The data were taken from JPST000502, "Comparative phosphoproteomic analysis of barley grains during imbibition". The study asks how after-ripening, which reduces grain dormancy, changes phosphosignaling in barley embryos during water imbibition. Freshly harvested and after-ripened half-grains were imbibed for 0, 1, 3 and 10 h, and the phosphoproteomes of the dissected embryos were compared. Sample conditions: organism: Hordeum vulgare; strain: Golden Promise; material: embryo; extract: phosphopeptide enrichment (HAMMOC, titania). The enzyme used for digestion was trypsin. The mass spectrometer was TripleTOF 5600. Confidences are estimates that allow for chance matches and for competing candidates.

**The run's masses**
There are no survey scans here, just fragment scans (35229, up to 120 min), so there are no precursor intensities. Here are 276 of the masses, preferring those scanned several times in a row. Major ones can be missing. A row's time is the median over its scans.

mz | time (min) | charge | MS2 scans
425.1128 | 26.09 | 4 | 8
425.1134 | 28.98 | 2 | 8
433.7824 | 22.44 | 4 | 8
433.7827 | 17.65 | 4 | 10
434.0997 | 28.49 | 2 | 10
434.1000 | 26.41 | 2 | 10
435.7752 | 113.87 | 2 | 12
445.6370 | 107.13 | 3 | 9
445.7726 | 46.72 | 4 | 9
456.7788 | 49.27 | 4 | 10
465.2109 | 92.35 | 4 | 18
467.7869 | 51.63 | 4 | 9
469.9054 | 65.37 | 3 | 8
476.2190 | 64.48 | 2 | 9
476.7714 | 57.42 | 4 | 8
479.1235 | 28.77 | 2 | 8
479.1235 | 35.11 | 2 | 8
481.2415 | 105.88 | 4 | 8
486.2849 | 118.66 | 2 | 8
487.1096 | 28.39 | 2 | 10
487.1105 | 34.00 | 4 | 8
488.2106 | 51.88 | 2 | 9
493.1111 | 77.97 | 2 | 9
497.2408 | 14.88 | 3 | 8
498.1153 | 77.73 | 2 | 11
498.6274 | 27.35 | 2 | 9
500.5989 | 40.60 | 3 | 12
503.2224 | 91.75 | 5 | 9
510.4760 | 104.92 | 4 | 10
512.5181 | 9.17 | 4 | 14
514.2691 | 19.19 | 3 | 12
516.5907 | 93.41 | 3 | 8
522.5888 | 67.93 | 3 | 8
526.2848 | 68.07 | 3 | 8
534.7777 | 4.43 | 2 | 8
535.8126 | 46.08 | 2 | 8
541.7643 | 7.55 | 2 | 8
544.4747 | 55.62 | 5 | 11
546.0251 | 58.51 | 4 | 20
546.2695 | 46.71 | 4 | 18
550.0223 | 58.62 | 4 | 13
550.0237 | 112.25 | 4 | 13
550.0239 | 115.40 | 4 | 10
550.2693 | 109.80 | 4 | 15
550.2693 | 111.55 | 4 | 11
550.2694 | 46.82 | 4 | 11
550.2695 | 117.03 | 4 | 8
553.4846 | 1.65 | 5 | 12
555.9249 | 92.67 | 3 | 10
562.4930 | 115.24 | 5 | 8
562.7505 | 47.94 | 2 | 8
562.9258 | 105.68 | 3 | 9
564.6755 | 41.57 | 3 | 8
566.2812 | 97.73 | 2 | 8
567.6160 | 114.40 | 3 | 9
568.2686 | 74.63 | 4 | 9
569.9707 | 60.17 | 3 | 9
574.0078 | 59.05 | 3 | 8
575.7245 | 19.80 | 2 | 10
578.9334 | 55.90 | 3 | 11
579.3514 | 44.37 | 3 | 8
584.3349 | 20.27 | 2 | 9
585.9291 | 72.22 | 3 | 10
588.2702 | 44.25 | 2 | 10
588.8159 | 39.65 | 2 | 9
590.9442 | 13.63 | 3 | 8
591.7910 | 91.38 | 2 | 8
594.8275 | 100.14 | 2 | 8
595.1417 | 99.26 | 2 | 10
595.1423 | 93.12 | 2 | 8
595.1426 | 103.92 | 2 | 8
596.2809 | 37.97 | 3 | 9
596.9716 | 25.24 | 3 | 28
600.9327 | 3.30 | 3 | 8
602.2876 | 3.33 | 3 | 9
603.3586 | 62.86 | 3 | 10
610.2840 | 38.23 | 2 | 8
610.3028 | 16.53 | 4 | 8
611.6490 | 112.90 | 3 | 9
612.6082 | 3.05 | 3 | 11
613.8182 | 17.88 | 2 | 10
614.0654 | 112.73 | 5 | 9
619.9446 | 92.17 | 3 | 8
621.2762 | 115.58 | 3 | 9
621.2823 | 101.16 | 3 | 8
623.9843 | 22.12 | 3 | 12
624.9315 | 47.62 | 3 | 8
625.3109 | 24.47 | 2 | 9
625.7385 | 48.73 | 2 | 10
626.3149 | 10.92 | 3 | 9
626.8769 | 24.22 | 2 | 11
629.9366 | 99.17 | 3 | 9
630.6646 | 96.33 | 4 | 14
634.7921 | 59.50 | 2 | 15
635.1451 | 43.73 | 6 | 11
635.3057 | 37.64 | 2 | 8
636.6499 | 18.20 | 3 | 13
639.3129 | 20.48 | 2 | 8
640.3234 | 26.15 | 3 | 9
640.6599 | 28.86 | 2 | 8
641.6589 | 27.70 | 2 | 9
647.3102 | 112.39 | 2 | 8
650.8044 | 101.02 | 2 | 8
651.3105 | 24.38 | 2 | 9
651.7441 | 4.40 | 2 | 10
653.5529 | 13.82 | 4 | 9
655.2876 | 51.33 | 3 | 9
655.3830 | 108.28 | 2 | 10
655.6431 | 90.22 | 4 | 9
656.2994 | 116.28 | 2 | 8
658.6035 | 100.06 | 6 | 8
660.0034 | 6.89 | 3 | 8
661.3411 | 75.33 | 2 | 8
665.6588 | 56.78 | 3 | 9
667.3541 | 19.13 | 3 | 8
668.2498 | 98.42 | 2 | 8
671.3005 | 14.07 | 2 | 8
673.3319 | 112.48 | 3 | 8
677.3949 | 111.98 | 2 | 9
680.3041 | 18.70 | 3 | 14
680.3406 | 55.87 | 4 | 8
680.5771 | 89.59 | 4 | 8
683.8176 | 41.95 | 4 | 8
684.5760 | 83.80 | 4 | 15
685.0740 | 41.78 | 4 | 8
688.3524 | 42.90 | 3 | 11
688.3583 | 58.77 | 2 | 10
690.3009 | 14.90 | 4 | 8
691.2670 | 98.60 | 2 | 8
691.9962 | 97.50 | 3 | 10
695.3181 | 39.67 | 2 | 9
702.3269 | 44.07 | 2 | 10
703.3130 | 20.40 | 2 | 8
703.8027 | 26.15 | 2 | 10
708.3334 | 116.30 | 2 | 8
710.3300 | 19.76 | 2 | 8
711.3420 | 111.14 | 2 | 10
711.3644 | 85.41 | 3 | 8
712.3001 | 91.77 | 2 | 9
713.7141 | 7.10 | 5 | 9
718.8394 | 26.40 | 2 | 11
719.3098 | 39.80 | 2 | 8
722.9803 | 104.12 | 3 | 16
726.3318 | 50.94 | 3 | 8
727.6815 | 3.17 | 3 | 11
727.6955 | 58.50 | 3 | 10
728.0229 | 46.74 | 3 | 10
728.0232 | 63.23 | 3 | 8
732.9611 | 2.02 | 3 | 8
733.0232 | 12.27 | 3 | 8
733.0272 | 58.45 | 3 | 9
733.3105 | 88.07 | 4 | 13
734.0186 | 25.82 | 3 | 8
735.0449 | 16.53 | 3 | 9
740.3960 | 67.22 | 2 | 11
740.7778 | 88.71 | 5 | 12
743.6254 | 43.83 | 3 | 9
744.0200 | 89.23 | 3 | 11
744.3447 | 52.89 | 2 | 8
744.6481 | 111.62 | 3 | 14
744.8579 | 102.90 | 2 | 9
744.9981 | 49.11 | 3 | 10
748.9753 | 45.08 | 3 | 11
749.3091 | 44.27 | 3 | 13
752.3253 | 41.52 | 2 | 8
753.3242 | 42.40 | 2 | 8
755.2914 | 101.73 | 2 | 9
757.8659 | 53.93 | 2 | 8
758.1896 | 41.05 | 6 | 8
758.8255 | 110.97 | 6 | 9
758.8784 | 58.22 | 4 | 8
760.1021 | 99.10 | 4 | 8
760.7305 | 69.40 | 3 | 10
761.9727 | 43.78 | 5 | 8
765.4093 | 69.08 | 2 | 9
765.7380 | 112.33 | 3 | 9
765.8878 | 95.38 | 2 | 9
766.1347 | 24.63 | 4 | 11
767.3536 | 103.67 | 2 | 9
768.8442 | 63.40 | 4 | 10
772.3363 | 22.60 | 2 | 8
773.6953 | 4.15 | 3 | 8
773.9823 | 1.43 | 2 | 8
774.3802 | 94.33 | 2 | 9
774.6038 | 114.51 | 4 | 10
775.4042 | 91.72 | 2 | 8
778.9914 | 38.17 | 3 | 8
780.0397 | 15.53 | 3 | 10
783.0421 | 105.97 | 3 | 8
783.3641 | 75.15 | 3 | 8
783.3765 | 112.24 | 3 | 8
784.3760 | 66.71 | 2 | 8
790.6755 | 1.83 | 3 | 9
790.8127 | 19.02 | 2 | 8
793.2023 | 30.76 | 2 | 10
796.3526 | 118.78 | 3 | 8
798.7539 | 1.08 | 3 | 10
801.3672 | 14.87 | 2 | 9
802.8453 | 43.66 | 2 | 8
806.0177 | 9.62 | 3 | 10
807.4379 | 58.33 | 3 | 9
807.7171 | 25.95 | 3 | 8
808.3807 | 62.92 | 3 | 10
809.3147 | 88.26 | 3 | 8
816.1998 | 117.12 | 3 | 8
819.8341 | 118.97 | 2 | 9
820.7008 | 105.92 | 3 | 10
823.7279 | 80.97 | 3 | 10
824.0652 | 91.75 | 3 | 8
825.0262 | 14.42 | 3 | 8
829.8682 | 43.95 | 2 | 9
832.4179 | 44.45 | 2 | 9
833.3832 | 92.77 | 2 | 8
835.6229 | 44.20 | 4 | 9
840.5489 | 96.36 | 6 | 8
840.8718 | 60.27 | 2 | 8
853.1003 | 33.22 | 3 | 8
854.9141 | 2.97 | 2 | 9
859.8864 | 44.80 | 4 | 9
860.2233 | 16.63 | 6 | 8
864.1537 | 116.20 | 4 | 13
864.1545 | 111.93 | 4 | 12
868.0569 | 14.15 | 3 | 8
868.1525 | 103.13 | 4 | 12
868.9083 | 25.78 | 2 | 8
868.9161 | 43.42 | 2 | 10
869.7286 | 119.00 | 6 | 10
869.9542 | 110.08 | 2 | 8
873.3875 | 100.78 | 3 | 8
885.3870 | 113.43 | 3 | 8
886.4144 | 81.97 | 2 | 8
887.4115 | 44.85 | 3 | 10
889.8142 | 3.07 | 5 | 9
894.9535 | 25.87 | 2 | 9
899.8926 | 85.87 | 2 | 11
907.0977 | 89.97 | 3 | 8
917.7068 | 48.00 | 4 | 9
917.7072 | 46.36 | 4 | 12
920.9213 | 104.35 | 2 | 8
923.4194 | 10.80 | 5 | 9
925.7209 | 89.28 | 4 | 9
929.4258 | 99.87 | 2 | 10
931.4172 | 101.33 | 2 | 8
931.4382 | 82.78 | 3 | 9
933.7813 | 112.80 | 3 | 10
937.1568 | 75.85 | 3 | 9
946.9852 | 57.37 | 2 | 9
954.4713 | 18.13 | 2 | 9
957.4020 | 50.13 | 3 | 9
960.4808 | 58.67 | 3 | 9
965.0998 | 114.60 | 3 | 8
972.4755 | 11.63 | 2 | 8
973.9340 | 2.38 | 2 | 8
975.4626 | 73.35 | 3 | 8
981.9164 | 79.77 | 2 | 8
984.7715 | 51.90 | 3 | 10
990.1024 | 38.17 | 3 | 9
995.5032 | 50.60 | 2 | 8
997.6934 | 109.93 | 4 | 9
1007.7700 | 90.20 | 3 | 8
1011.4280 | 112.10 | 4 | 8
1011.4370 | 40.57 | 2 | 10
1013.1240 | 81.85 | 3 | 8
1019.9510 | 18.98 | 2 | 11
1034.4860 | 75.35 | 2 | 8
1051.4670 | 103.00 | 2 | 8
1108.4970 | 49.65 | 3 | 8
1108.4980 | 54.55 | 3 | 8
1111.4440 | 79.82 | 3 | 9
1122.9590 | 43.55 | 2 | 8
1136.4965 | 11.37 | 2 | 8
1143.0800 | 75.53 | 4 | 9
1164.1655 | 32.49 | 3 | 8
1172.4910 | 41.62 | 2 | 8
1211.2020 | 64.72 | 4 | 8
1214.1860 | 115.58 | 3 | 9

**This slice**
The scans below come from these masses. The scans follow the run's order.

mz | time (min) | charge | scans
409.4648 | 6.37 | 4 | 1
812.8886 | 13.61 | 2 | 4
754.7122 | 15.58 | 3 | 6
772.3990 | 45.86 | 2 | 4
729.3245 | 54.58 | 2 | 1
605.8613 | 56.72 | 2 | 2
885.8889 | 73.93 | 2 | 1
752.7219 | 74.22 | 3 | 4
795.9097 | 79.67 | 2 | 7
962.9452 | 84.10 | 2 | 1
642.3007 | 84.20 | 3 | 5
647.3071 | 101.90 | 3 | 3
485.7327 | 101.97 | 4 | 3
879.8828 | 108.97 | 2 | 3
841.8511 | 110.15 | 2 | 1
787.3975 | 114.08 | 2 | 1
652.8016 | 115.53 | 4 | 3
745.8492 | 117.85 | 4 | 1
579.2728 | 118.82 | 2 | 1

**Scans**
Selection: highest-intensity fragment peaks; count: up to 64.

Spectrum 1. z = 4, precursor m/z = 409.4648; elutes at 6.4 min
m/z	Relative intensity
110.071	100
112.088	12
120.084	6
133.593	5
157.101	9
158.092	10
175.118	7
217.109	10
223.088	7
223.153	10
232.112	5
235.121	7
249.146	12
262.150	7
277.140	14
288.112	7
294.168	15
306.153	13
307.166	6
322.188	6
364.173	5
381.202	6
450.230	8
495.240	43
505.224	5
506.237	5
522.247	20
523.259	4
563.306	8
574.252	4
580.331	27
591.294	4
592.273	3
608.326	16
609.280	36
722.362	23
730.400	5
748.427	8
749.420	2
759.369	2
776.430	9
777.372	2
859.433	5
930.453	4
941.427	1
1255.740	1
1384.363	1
Best candidate: RHSNIPAHISPCFR
Assignment confidence: 0.99
Fragment matches:
175.118  y1
322.188  y2
522.247  y4
609.280  y5
722.362  y6
859.433  y7
930.453  y8
294.168  b2
381.202  b3
495.240  b4
608.326  b5
776.430  b7
158.092  y1-NH3
505.224  y4-NH3
277.140  b2-NH3
364.173  b3-NH3
591.294  b5-NH3
580.331  a5
110.071  imm(H)
112.088  imm(R-NH3)

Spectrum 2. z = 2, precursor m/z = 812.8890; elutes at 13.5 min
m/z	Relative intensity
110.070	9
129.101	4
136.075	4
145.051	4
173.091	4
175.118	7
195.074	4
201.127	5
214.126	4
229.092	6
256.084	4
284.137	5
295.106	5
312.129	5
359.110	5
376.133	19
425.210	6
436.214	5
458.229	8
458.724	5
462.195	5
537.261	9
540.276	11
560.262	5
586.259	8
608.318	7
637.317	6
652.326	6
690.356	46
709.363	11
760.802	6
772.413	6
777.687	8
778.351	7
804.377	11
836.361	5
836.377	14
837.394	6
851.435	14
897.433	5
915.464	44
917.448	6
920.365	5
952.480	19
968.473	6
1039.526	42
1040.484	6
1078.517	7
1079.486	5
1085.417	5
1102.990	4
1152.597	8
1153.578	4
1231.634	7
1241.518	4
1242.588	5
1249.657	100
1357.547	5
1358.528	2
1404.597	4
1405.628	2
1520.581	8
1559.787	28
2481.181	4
Best candidate: NNM[+15.9949]PLSTAATANFTR
Assignment confidence: 0.99
Fragment matches:
175.118  y1
608.318  y5
709.363  y6
851.435  y8
952.480  y9
1039.526  y10
1152.597  y11
1249.657  y12
229.092  b2
376.133  b3
586.259  b5
1231.634  y12-H2O
312.129  b3-CH4SO
804.377  parent-NH3++
173.091  internal TA

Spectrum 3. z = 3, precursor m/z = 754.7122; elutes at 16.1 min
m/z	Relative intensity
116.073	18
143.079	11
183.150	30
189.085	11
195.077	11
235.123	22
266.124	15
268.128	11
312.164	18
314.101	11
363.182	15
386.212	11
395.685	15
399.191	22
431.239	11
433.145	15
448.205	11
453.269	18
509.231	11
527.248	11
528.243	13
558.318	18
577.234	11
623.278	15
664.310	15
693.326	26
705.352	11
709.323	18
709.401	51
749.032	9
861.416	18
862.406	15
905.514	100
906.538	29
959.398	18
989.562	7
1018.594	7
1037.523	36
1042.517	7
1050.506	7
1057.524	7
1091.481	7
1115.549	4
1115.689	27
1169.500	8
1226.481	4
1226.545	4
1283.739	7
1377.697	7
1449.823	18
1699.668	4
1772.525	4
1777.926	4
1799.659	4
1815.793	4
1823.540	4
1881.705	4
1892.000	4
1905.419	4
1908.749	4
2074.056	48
Best candidate: STPVDSQPS[+79.9663]PAPLPVPHQTVK
Assignment confidence: 0.80
Other possibilities: STPVDS[+79.9663]QPSPAPLPVPHQTVK (confidence 0.05)
Localization is not certain.
Fragment matches (top candidate):
709.401  y6
905.514  y8
453.269  y8++
1018.594  y9
1283.739  y12
2074.056  y19
1037.523  y19++
189.085  b2
1449.823  y14-H3PO4
268.128  b3-H2O
749.032  parent-NH3+++
431.239  internal PVPH
433.145  internal PS[+79.9663]PA
527.248  internal PVDSQ

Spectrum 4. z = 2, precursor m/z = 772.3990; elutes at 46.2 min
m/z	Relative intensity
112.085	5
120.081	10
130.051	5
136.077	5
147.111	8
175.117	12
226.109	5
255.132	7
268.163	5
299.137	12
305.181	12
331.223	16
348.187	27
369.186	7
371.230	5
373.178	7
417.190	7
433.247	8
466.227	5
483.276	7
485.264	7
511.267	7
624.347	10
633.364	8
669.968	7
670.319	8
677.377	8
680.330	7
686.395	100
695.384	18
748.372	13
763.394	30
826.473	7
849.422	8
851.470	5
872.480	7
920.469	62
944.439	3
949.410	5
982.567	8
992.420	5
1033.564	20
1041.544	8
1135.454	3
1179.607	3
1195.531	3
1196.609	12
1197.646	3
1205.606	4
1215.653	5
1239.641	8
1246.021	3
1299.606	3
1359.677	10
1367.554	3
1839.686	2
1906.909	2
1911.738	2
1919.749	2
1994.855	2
Best candidate: AIYYIATDSLQSAK
Assignment confidence: 0.90
Fragment matches:
147.111  y1
305.181  y3
433.247  y4
633.364  y6
748.372  y7
849.422  y8
920.469  y9
1033.564  y10
1196.609  y11
1359.677  y12
348.187  b3
624.347  b5
695.384  b6
1239.641  b11
1179.607  y11-NH3
677.377  b6-H2O
763.394  parent-H2O++
136.077  imm(Y)

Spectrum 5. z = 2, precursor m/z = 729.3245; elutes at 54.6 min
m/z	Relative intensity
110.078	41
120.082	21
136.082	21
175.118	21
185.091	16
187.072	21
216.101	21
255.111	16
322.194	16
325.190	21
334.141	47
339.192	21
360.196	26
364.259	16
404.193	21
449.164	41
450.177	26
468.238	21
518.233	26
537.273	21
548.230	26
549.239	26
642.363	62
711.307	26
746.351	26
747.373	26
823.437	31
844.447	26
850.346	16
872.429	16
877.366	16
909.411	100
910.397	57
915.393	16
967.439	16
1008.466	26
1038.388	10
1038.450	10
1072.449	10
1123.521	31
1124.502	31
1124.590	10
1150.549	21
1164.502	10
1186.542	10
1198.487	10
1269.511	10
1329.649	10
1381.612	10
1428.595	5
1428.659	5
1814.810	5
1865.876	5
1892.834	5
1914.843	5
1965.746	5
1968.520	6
Best candidate: DAFDVYDINGDGR as its M+1 isotope
Assignment confidence: 0.99
Fragment matches:
175.118  y1
404.193  y4
518.233  y5
746.351  y7
909.411  y8
1008.466  y9
1123.521  y10
187.072  b2
334.141  b3
449.164  b4
548.230  b5
711.307  b6
120.082  imm(F)
549.239  b5 iso1

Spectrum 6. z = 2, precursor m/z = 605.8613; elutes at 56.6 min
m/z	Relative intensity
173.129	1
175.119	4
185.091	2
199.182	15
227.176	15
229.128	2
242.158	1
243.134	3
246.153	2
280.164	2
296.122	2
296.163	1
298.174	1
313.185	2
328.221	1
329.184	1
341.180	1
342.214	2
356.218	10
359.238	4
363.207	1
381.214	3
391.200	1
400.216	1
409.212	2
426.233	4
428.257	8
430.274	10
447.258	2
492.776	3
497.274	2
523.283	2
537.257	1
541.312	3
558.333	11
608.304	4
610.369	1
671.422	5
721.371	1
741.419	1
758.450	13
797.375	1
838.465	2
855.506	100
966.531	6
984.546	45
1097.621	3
Best candidate: IIEPSLQALAR
Assignment confidence: 0.99
Fragment matches:
175.119  y1
246.153  y2
359.238  y3
430.274  y4
558.333  y5
671.422  y6
758.450  y7
855.506  y8
428.257  y8++
984.546  y9
492.776  y9++
1097.621  y10
227.176  b2
356.218  b3
229.128  y2-NH3
342.214  y3-NH3
541.312  y5-NH3
741.419  y7-NH3
838.465  y8-NH3
966.531  y9-H2O
199.182  a2
328.221  a3
185.091  internal PS
243.134  internal IE
280.164  internal PSL-H2O
298.174  internal PSL
313.185  internal LQA
329.184  internal SLQ
400.216  internal SLQA
426.233  internal PSLQ
497.274  internal PSLQA

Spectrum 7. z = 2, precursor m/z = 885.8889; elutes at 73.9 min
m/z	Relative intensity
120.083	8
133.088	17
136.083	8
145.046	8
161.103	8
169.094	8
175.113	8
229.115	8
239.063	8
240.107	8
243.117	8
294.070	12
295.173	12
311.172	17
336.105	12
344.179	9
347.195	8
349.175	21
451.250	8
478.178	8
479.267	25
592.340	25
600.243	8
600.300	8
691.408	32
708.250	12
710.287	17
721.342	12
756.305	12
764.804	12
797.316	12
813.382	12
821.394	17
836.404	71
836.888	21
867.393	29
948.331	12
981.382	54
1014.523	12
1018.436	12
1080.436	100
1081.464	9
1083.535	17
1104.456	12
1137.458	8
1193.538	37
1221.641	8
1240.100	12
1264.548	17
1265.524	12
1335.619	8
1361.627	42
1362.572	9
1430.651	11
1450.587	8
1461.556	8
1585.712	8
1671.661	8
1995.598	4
Best candidate: GAIS[+79.9663]PAIVC[+57.0215]IEDDSDK as its M+1 isotope
Assignment confidence: 0.90
Fragment matches:
349.175  y3
981.382  y8
1080.436  y9
1193.538  y10
1264.548  y11
1361.627  y12
764.804  y13++
1430.651  y13-H3PO4
756.305  y13-NH3++
311.172  b4-H3PO4
479.267  b6-H3PO4
592.340  b7-H3PO4
691.408  b8-H3PO4
836.404  parent-H3PO4++

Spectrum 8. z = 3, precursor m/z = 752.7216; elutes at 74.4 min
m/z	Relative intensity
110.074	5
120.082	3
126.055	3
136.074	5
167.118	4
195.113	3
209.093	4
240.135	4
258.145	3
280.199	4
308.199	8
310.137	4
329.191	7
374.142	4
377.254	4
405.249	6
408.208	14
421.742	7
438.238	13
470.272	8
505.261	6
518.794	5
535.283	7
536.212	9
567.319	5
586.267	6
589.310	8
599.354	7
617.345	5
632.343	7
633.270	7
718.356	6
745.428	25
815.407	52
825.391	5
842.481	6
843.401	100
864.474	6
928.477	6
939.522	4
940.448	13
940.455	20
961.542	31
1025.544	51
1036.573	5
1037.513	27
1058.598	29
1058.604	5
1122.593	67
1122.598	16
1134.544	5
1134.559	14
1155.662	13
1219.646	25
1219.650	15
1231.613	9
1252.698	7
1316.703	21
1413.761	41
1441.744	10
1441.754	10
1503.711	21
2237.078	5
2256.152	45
Best candidate: KEPT[+79.9663]PPLPPPPPLPEM[+15.9949]IPGR
Assignment confidence: 0.99
Fragment matches:
329.191  y3
589.310  y5
718.356  y6
815.407  y7
408.208  y7++
1025.544  y9
1122.598  y10
1219.650  y11
1316.703  y12
1413.761  y13
258.145  b2
536.212  b4
633.270  b5
843.401  b7
940.455  b8
1037.513  b9
1134.559  b10
1231.613  b11
1441.754  b13
961.542  y9-CH4SO
1058.598  y10-CH4SO
1252.698  y12-CH4SO
240.135  b2-H2O
438.238  b4-H3PO4
535.283  b5-H3PO4
632.343  b6-H3PO4
745.428  b7-H3PO4
825.391  b7-H2O
842.481  b8-H3PO4
421.742  b8-H3PO4++
939.522  b9-H3PO4
470.272  b9-H3PO4++
518.794  b10-H3PO4++
567.319  b11-H3PO4++
2256.152  parent
167.118  internal PP-CO
195.113  internal PP
308.199  internal PPL
405.249  internal PPLP
586.267  internal PT[+79.9663]PPL
599.354  internal PPLPPP

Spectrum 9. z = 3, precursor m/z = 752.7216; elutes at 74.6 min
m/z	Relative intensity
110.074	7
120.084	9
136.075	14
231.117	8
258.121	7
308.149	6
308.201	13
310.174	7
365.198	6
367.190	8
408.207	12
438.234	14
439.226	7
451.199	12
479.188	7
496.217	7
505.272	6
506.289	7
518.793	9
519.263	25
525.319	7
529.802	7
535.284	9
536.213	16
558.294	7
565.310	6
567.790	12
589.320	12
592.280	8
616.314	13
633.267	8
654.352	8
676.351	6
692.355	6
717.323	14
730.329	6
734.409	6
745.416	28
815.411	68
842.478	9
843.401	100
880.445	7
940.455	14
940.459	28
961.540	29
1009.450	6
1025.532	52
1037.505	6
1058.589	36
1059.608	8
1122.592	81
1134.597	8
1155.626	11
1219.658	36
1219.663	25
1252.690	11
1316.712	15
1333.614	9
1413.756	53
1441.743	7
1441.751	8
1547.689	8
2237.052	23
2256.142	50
Same precursor as scan 8 and at about the same time. Shared peaks include that scan's y5, y7, y7++, y9, y10, y11, y12 and y13.
Best candidate: KEPT[+79.9663]PPLPPPPPLPEM[+15.9949]IPGR
Assignment confidence: 0.99
Fragment matches:
589.320  y5
815.411  y7
408.207  y7++
1025.532  y9
1122.592  y10
1219.658  y11
1316.712  y12
1413.756  y13
536.213  b4
633.267  b5
730.329  b6
843.401  b7
940.455  b8
1037.505  b9
519.263  b9++
567.790  b10++
616.314  b11++
1441.751  b13
525.319  y5-CH4SO
438.234  b4-H3PO4
535.284  b5-H3PO4
745.416  b7-H3PO4
842.478  b8-H3PO4
518.793  b10-H3PO4++
308.201  internal PPL

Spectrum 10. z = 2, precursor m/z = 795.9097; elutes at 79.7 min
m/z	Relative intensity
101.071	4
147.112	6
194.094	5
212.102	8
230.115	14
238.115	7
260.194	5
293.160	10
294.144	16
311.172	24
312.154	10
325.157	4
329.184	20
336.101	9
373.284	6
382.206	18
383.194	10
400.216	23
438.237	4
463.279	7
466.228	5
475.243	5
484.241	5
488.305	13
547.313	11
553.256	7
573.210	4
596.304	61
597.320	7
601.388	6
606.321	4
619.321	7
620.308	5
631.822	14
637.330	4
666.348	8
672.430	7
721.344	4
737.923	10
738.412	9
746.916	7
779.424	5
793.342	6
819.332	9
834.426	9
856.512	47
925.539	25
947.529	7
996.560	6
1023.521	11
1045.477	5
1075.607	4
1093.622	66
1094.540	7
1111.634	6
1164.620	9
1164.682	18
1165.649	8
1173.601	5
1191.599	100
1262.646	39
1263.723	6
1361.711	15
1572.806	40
Best candidate: QTVAPAS[+79.9663]PSALDLIK
Assignment confidence: 0.99
Fragment matches:
147.112  y1
260.194  y2
373.284  y3
488.305  y4
601.388  y5
672.430  y6
856.512  y8
1023.521  y9
1094.540  y10
1191.599  y11
596.304  y11++
1262.646  y12
631.822  y12++
1361.711  y13
230.115  b2
329.184  b3
400.216  b4
925.539  y9-H3PO4
463.279  y9-H3PO4++
996.560  y10-H3PO4
1093.622  y11-H3PO4
1173.601  y11-H2O
547.313  y11-H3PO4++
1164.682  y12-H3PO4
1263.723  y13-H3PO4
212.102  b2-H2O
311.172  b3-H2O
312.154  b3-NH3
382.206  b4-H2O
383.194  b4-NH3
637.330  b7-H3PO4
101.071  a1
746.916  parent-H3PO4++
484.241  internal PSALD
597.320  internal PSALDL

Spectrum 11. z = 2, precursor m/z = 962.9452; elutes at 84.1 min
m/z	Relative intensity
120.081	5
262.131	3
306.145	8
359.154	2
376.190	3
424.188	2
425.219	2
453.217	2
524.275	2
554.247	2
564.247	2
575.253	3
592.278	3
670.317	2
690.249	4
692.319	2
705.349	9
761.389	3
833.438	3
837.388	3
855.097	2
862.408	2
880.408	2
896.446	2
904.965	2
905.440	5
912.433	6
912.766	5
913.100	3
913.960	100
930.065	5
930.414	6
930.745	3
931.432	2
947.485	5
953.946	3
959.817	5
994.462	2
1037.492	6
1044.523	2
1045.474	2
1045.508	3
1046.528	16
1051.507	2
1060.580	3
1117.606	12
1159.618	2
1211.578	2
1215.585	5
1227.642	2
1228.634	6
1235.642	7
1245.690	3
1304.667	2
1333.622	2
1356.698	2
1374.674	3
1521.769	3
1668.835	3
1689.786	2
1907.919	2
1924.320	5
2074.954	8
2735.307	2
Best candidate: SAFFEQGLNKLS[+79.9663]FNDK
Assignment confidence: 0.99
Fragment matches:
376.190  y3
690.249  y5
931.432  y7
1045.474  y8
1215.585  y10
306.145  b3
453.217  b4
880.408  b8
994.462  b9
1235.642  b11
359.154  y3-NH3
592.278  y5-H3PO4
705.349  y6-H3PO4
833.438  y7-H3PO4
947.485  y8-H3PO4
1060.580  y9-H3PO4
1117.606  y10-H3PO4
1521.769  y13-H3PO4
761.389  y13-H3PO4++
1668.835  y14-H3PO4
564.247  b5-H2O
862.408  b8-H2O
1304.667  b12-H3PO4
425.219  a4
913.960  parent-H3PO4++
953.946  parent-H2O++
424.188  internal FFE
120.081  imm(F)

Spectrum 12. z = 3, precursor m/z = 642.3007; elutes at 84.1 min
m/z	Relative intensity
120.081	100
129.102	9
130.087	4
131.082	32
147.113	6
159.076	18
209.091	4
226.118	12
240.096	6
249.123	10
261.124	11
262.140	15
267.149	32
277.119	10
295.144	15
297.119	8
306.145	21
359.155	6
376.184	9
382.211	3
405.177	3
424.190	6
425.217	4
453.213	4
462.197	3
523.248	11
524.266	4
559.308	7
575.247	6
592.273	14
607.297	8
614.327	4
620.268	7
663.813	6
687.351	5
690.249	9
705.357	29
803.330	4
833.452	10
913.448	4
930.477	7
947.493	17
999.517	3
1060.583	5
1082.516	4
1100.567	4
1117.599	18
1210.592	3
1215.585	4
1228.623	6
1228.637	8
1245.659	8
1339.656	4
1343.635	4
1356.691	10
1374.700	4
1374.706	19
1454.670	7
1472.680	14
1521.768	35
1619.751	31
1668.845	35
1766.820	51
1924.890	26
Same neutral mass as scan 11, at another charge and at about the same time. Shared peaks include scan 11's b3, b4, y3, y5 and y10.
Best candidate: SAFFEQGLNKLS[+79.9663]FNDK
Assignment confidence: 0.99
Fragment matches:
147.113  y1
262.140  y2
376.184  y3
523.248  y4
690.249  y5
803.330  y6
1215.585  y10
1343.635  y11
1472.680  y12
1619.751  y13
1766.820  y14
159.076  b2
306.145  b3
453.213  b4
129.102  y1-H2O
130.087  y1-NH3
359.155  y3-NH3
592.273  y5-H3PO4
705.357  y6-H3PO4
833.452  y7-H3PO4
947.493  y8-H3PO4
1060.583  y9-H3PO4
1117.599  y10-H3PO4
559.308  y10-H3PO4++
1245.659  y11-H3PO4
663.813  y11-NH3++
1374.700  y12-H3PO4
1454.670  y12-H2O
1521.768  y13-H3PO4
1668.845  y14-H3PO4
131.082  a2
425.217  a4
1924.890  parent
249.123  internal FE-CO
267.149  internal FF-CO
277.119  internal FE
295.144  internal FF
405.177  internal FEQ
424.190  internal FFE
462.197  internal FEQG
120.081  imm(F)

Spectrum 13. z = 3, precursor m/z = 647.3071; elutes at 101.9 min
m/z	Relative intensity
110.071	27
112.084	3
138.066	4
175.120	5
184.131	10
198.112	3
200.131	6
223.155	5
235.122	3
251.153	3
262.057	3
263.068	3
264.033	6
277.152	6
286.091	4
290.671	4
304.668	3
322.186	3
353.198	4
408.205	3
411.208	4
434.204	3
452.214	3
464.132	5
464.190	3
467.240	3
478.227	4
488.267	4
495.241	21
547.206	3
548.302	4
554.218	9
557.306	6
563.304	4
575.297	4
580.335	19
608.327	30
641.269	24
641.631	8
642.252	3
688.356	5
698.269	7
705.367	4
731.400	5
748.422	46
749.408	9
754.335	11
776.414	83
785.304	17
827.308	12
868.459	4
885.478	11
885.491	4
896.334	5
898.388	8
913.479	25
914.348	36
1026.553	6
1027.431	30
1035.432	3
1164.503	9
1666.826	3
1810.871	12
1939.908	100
Against scan 1, this peptide measures about 305.07 Da heavier. Shared peaks include that scan's b4, b5, b7, y1 and y2. Moved by the same mass: that scan's y4 to 827.308, y5 to 914.348, y6 to 1027.431, y7 to 1164.503.
Best candidate: RHSNIPAHISPC[+305.0682]FR
Assignment confidence: 0.85
Fragment matches:
175.120  y1
322.186  y2
827.308  y4
914.348  y5
1027.431  y6
1164.503  y7
495.241  b4
608.327  b5
304.668  b5++
705.367  b6
353.198  b6++
776.414  b7
913.479  b8
1026.553  b9
557.306  b10++
896.334  y5-H2O
688.356  b6-NH3
548.302  b10-H2O++
748.422  a7
885.478  a8
641.631  parent-NH3+++
1939.908  parent
110.071  imm(H)

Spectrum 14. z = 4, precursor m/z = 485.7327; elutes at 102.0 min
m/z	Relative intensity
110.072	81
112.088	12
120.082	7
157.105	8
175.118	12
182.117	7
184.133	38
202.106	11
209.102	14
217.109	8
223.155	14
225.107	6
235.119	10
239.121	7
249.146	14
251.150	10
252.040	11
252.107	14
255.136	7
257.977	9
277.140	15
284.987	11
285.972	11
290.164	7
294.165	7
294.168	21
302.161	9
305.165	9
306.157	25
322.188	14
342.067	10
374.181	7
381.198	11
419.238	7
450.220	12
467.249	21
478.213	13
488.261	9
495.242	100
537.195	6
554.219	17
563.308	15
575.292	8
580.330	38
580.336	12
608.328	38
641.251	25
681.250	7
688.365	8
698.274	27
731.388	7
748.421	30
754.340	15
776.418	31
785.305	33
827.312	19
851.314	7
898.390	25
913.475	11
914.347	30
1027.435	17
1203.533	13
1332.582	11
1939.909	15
Same neutral mass as scan 13, in a different charge state and at about the same time. The peaks in common include that scan's b5, b7, b8, y1, y2, y4, y5 and y6.
Best candidate: RHSNIPAHISPC[+305.0682]FR
Assignment confidence: 0.85
Fragment matches:
175.118  y1
322.188  y2
827.312  y4
914.347  y5
1027.435  y6
1332.582  y9
294.168  b2
381.198  b3
495.242  b4
608.328  b5
776.418  b7
913.475  b8
305.165  b8+++
277.140  b2-NH3
478.213  b4-NH3
239.121  b4-H2O++
467.249  a4
580.330  a5
748.421  a7
1939.909  parent
209.102  internal AH
223.155  internal HI-CO
251.150  internal HI
306.157  internal PAH
419.238  internal IPAH
110.072  imm(H)
112.088  imm(R-NH3)
120.082  imm(F)

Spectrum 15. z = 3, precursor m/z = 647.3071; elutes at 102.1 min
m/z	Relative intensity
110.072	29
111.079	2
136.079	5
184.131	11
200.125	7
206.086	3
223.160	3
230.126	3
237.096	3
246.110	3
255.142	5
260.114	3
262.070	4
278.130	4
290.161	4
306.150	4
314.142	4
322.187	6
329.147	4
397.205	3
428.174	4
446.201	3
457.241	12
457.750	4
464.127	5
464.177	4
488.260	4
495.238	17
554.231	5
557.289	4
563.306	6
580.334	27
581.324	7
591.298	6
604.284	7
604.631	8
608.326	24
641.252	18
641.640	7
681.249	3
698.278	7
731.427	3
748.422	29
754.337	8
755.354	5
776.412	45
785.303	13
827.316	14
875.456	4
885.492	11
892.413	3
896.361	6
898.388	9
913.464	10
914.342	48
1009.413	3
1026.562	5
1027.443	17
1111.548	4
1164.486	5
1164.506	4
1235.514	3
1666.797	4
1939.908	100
The same precursor as scan 13 and at about the same time. The peaks in common include scan 13's b7, b8, b9, y2, y4, y5, y6 and y7.
Best candidate: RHSNIPAHISPC[+305.0682]FR
Assignment confidence: 0.85
Fragment matches:
322.187  y2
827.316  y4
914.342  y5
1027.443  y6
1164.486  y7
1235.514  y8
892.413  y13++
495.238  b4
608.326  b5
776.412  b7
913.464  b8
457.241  b8++
1026.562  b9
557.289  b10++
1009.413  y6-H2O
591.298  b5-NH3
748.422  a7
641.640  parent-NH3+++
110.072  imm(H)

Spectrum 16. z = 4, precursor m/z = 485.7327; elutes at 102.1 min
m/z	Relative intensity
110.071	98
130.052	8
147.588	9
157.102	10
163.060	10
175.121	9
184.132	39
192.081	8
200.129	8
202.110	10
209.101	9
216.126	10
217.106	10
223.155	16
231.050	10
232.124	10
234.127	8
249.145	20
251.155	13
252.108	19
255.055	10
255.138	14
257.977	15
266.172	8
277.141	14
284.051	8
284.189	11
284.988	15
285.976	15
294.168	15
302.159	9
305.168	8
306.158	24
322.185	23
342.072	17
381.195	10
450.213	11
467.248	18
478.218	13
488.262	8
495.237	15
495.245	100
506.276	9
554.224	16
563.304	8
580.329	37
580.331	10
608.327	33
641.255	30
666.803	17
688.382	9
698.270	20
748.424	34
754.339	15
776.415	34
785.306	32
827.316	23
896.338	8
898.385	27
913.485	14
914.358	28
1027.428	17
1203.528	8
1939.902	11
Same precursor as scan 14 and at about the same time. Shared peaks include that scan's b7, b8, b8+++, y1, y2, y4, y5 and y6.
Best candidate: RHSNIPAHISPC[+305.0682]FR
Assignment confidence: 0.85
Fragment matches:
175.121  y1
322.185  y2
827.316  y4
914.358  y5
1027.428  y6
666.803  y9++
294.168  b2
147.588  b2++
381.195  b3
495.245  b4
608.327  b5
776.415  b7
913.485  b8
305.168  b8+++
896.338  y5-H2O
277.141  b2-NH3
478.218  b4-NH3
266.172  a2
467.248  a4
580.331  a5
748.424  a7
1939.902  parent
306.158  internal PAH
506.276  internal PAHIS
110.071  imm(H)

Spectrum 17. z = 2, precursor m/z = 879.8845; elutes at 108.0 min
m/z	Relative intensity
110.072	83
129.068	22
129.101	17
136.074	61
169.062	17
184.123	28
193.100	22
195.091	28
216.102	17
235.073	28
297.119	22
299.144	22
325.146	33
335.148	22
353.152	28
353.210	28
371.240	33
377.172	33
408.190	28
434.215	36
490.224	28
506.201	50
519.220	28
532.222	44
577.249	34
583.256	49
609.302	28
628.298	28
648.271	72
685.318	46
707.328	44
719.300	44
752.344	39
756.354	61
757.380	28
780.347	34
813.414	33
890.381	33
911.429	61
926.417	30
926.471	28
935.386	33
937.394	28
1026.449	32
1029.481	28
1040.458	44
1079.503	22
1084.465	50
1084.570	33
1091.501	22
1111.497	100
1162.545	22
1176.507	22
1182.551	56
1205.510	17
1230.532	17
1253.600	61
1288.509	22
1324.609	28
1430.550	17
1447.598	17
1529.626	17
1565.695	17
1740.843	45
Best candidate: SM[+15.9949]AEAAAAESLQAST[+79.9663]PK
Assignment confidence: 0.85
Other possibilities: SM[+15.9949]AEAAAAESLQAS[+79.9663]TPK (confidence 0.15)
Localization is not certain.
Fragment matches (top candidate):
583.256  y5
911.429  y8
1040.458  y9
1111.497  y10
1182.551  y11
1253.600  y12
1324.609  y13
235.073  b2
506.201  b5
648.271  b7
719.300  b8
935.386  b10
1176.507  b12
1084.570  y11-H3PO4
1230.532  b13-NH3

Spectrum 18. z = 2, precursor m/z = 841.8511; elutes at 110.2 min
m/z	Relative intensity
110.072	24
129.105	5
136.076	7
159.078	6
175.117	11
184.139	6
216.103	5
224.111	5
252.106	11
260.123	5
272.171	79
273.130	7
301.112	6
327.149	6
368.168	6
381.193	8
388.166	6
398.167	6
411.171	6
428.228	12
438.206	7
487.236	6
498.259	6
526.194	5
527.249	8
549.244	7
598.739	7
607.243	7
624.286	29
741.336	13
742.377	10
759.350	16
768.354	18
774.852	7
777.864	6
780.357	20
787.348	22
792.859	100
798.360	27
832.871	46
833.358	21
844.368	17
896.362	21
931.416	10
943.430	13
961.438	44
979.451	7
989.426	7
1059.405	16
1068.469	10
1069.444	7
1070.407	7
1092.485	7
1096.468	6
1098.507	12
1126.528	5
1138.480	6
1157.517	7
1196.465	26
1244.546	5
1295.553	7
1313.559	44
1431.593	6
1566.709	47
Best candidate: WGSGVHYGPSESS[+79.9663]PR
Assignment confidence: 0.95
Fragment matches:
175.117  y1
272.171  y2
526.194  y4
896.362  y8
1059.405  y9
1196.465  y10
598.739  y10++
1295.553  y11
388.166  b4
487.236  b5
624.286  b6
787.348  b7
844.368  b8
1157.517  b11
1244.546  b12
428.228  y4-H3PO4
411.171  y7-H2O++
798.360  y8-H3PO4
961.438  y9-H3PO4
1098.507  y10-H3PO4
1313.559  b13-H3PO4
792.859  parent-H3PO4++
110.072  imm(H)
136.076  imm(Y)

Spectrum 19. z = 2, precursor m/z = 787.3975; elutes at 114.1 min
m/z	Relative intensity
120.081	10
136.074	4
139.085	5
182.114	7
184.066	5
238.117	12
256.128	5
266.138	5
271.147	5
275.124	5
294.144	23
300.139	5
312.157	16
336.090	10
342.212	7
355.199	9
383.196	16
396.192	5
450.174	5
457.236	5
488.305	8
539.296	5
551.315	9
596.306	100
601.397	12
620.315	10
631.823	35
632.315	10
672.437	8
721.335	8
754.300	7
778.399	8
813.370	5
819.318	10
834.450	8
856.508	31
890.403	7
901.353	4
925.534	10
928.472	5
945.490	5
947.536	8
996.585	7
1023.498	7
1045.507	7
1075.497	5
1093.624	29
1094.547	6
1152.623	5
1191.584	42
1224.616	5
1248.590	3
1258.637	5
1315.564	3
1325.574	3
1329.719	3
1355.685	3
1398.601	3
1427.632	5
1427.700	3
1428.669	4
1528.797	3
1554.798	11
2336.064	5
Compared with scan 10, this peptide measures about 17.02 Da lighter. Shared peaks include scan 10's y5, y6, y8, y9, y10, y11, y11++ and y12++. Shifted by that mass: that scan's b3 to 312.157, b4 to 383.196.
Best candidate: [-17.0265]-QTVAPAS[+79.9663]PSALDLIK
Assignment confidence: 0.99
Fragment matches:
488.305  y4
601.397  y5
672.437  y6
856.508  y8
1023.498  y9
1094.547  y10
1191.584  y11
596.306  y11++
631.823  y12++
312.157  b3
383.196  b4
1427.700  b14
925.534  y9-H3PO4
996.585  y10-H3PO4
1093.624  y11-H3PO4
294.144  b3-H2O
620.315  b7-H3PO4
1329.719  b14-H3PO4
355.199  a4
778.399  parent-H2O++
238.117  internal PSA-H2O
256.128  internal PSA

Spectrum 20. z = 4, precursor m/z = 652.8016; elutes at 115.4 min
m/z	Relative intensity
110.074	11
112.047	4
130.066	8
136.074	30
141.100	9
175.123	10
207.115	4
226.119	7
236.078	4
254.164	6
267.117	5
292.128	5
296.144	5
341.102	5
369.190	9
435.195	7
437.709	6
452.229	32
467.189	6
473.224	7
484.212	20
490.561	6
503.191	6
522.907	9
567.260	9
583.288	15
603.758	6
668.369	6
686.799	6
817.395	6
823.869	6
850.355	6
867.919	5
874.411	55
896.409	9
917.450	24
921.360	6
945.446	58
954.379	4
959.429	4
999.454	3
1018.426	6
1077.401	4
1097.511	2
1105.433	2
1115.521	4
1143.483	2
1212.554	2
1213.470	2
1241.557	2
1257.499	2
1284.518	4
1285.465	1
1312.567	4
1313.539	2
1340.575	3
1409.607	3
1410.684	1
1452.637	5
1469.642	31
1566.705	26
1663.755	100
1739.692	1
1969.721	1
Best candidate: RPDDVAYGAPPPAYGGGREDDYGGR
Assignment confidence: 0.99
Fragment matches:
175.123  y1
452.229  y4
567.260  y5
686.799  y13++
1469.642  y14
490.561  y14+++
1566.705  y15
522.907  y15+++
1663.755  y16
896.409  y18++
254.164  b2
369.190  b3
484.212  b4
583.288  b5
817.395  b7
874.411  b8
437.709  b8++
945.446  b9
473.224  b9++
435.195  y4-NH3
1284.518  y12-NH3
1452.637  y14-NH3
823.869  y16-NH3++
467.189  b4-NH3
917.450  a9
226.119  internal GAP
136.074  imm(Y)

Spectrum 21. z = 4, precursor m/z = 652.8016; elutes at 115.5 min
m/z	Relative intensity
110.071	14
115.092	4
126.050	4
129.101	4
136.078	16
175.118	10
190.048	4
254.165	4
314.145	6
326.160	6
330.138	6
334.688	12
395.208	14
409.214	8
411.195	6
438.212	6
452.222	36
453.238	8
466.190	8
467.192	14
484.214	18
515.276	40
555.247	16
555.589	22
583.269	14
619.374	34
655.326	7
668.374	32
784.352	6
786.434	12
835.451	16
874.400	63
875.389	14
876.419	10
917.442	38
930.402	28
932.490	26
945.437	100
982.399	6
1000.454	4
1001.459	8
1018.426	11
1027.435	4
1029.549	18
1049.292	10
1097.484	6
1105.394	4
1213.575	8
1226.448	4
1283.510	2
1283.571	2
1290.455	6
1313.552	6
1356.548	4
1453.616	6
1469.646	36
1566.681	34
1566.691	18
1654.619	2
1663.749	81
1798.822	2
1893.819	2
The same precursor as scan 20 and at about the same time. The peaks in common include scan 20's b4, b8, b9, y1, y4, y14, y15 and y16.
Best candidate: RPDDVAYGAPPPAYGGGREDDYGGR
Assignment confidence: 0.90
Fragment matches:
175.118  y1
452.222  y4
1469.646  y14
1566.691  y15
1663.749  y16
555.247  y16+++
254.165  b2
484.214  b4
874.400  b8
945.437  b9
467.192  b4-NH3
784.352  b16-NH3++
917.442  a9
136.078  imm(Y)

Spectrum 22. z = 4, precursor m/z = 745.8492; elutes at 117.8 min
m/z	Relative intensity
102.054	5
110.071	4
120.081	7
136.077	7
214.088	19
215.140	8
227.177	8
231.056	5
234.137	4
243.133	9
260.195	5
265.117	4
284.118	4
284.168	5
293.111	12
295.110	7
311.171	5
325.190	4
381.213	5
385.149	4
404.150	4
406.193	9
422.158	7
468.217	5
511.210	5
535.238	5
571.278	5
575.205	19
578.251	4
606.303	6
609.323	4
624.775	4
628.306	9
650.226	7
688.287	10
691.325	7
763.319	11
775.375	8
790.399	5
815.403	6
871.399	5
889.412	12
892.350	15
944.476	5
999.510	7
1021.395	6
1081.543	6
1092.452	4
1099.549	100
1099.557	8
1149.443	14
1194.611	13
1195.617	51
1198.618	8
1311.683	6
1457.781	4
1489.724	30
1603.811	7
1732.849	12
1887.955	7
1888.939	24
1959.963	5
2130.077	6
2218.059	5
Best candidate: unknown

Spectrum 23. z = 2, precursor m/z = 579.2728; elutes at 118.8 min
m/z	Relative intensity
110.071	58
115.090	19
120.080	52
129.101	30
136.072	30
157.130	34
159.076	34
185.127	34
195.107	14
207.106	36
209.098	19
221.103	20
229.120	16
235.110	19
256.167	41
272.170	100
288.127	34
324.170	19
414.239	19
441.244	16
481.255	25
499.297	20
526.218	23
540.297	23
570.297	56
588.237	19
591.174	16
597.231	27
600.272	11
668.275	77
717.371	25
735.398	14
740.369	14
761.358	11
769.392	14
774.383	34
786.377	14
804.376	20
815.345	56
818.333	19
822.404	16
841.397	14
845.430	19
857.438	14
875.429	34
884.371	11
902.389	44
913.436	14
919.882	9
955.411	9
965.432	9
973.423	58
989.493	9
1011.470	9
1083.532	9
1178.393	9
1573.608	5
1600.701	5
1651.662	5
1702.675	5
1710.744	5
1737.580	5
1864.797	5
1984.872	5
Best candidate: ALASFAASS[+79.9663]PR
Assignment confidence: 0.90
Other possibilities: ALASFAAS[+79.9663]SPR (confidence 0.05)
Localization is not certain.
Fragment matches (top candidate):
272.170  y2
597.231  y5
668.275  y6
815.345  y7
902.389  y8
973.423  y9
185.127  b2
256.167  b3
570.297  y6-H3PO4
717.371  y7-H3PO4
884.371  y8-H2O
875.429  y9-H3PO4
955.411  y9-H2O
965.432  b10-H2O
159.076  internal AS
235.110  internal SF
120.080  imm(F)

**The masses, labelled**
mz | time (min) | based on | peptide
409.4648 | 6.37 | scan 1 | RHSNIPAHISPCFR
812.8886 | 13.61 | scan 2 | NNM[+15.9949]PLSTAATANFTR
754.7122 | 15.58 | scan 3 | STPVDSQPS[+79.9663]PAPLPVPHQTVK (site uncertain)
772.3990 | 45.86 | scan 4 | AIYYIATDSLQSAK
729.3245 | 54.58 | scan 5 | DAFDVYDINGDGR as its M+1 isotope
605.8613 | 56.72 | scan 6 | IIEPSLQALAR
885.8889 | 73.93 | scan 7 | GAIS[+79.9663]PAIVC[+57.0215]IEDDSDK as its M+1 isotope
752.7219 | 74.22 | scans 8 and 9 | KEPT[+79.9663]PPLPPPPPLPEM[+15.9949]IPGR
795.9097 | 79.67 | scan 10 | QTVAPAS[+79.9663]PSALDLIK
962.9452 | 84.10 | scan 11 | SAFFEQGLNKLS[+79.9663]FNDK
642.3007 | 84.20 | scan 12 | SAFFEQGLNKLS[+79.9663]FNDK
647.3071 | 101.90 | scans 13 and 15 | RHSNIPAHISPC[+305.0682]FR
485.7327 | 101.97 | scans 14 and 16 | RHSNIPAHISPC[+305.0682]FR
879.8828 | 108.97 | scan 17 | SM[+15.9949]AEAAAAESLQAST[+79.9663]PK (site uncertain)
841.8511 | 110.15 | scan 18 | WGSGVHYGPSESS[+79.9663]PR
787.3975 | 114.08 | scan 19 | [-17.0265]-QTVAPAS[+79.9663]PSALDLIK
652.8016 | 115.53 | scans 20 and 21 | RPDDVAYGAPPPAYGGGREDDYGGR
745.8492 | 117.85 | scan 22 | no label
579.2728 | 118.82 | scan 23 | ALASFAASS[+79.9663]PR (site uncertain)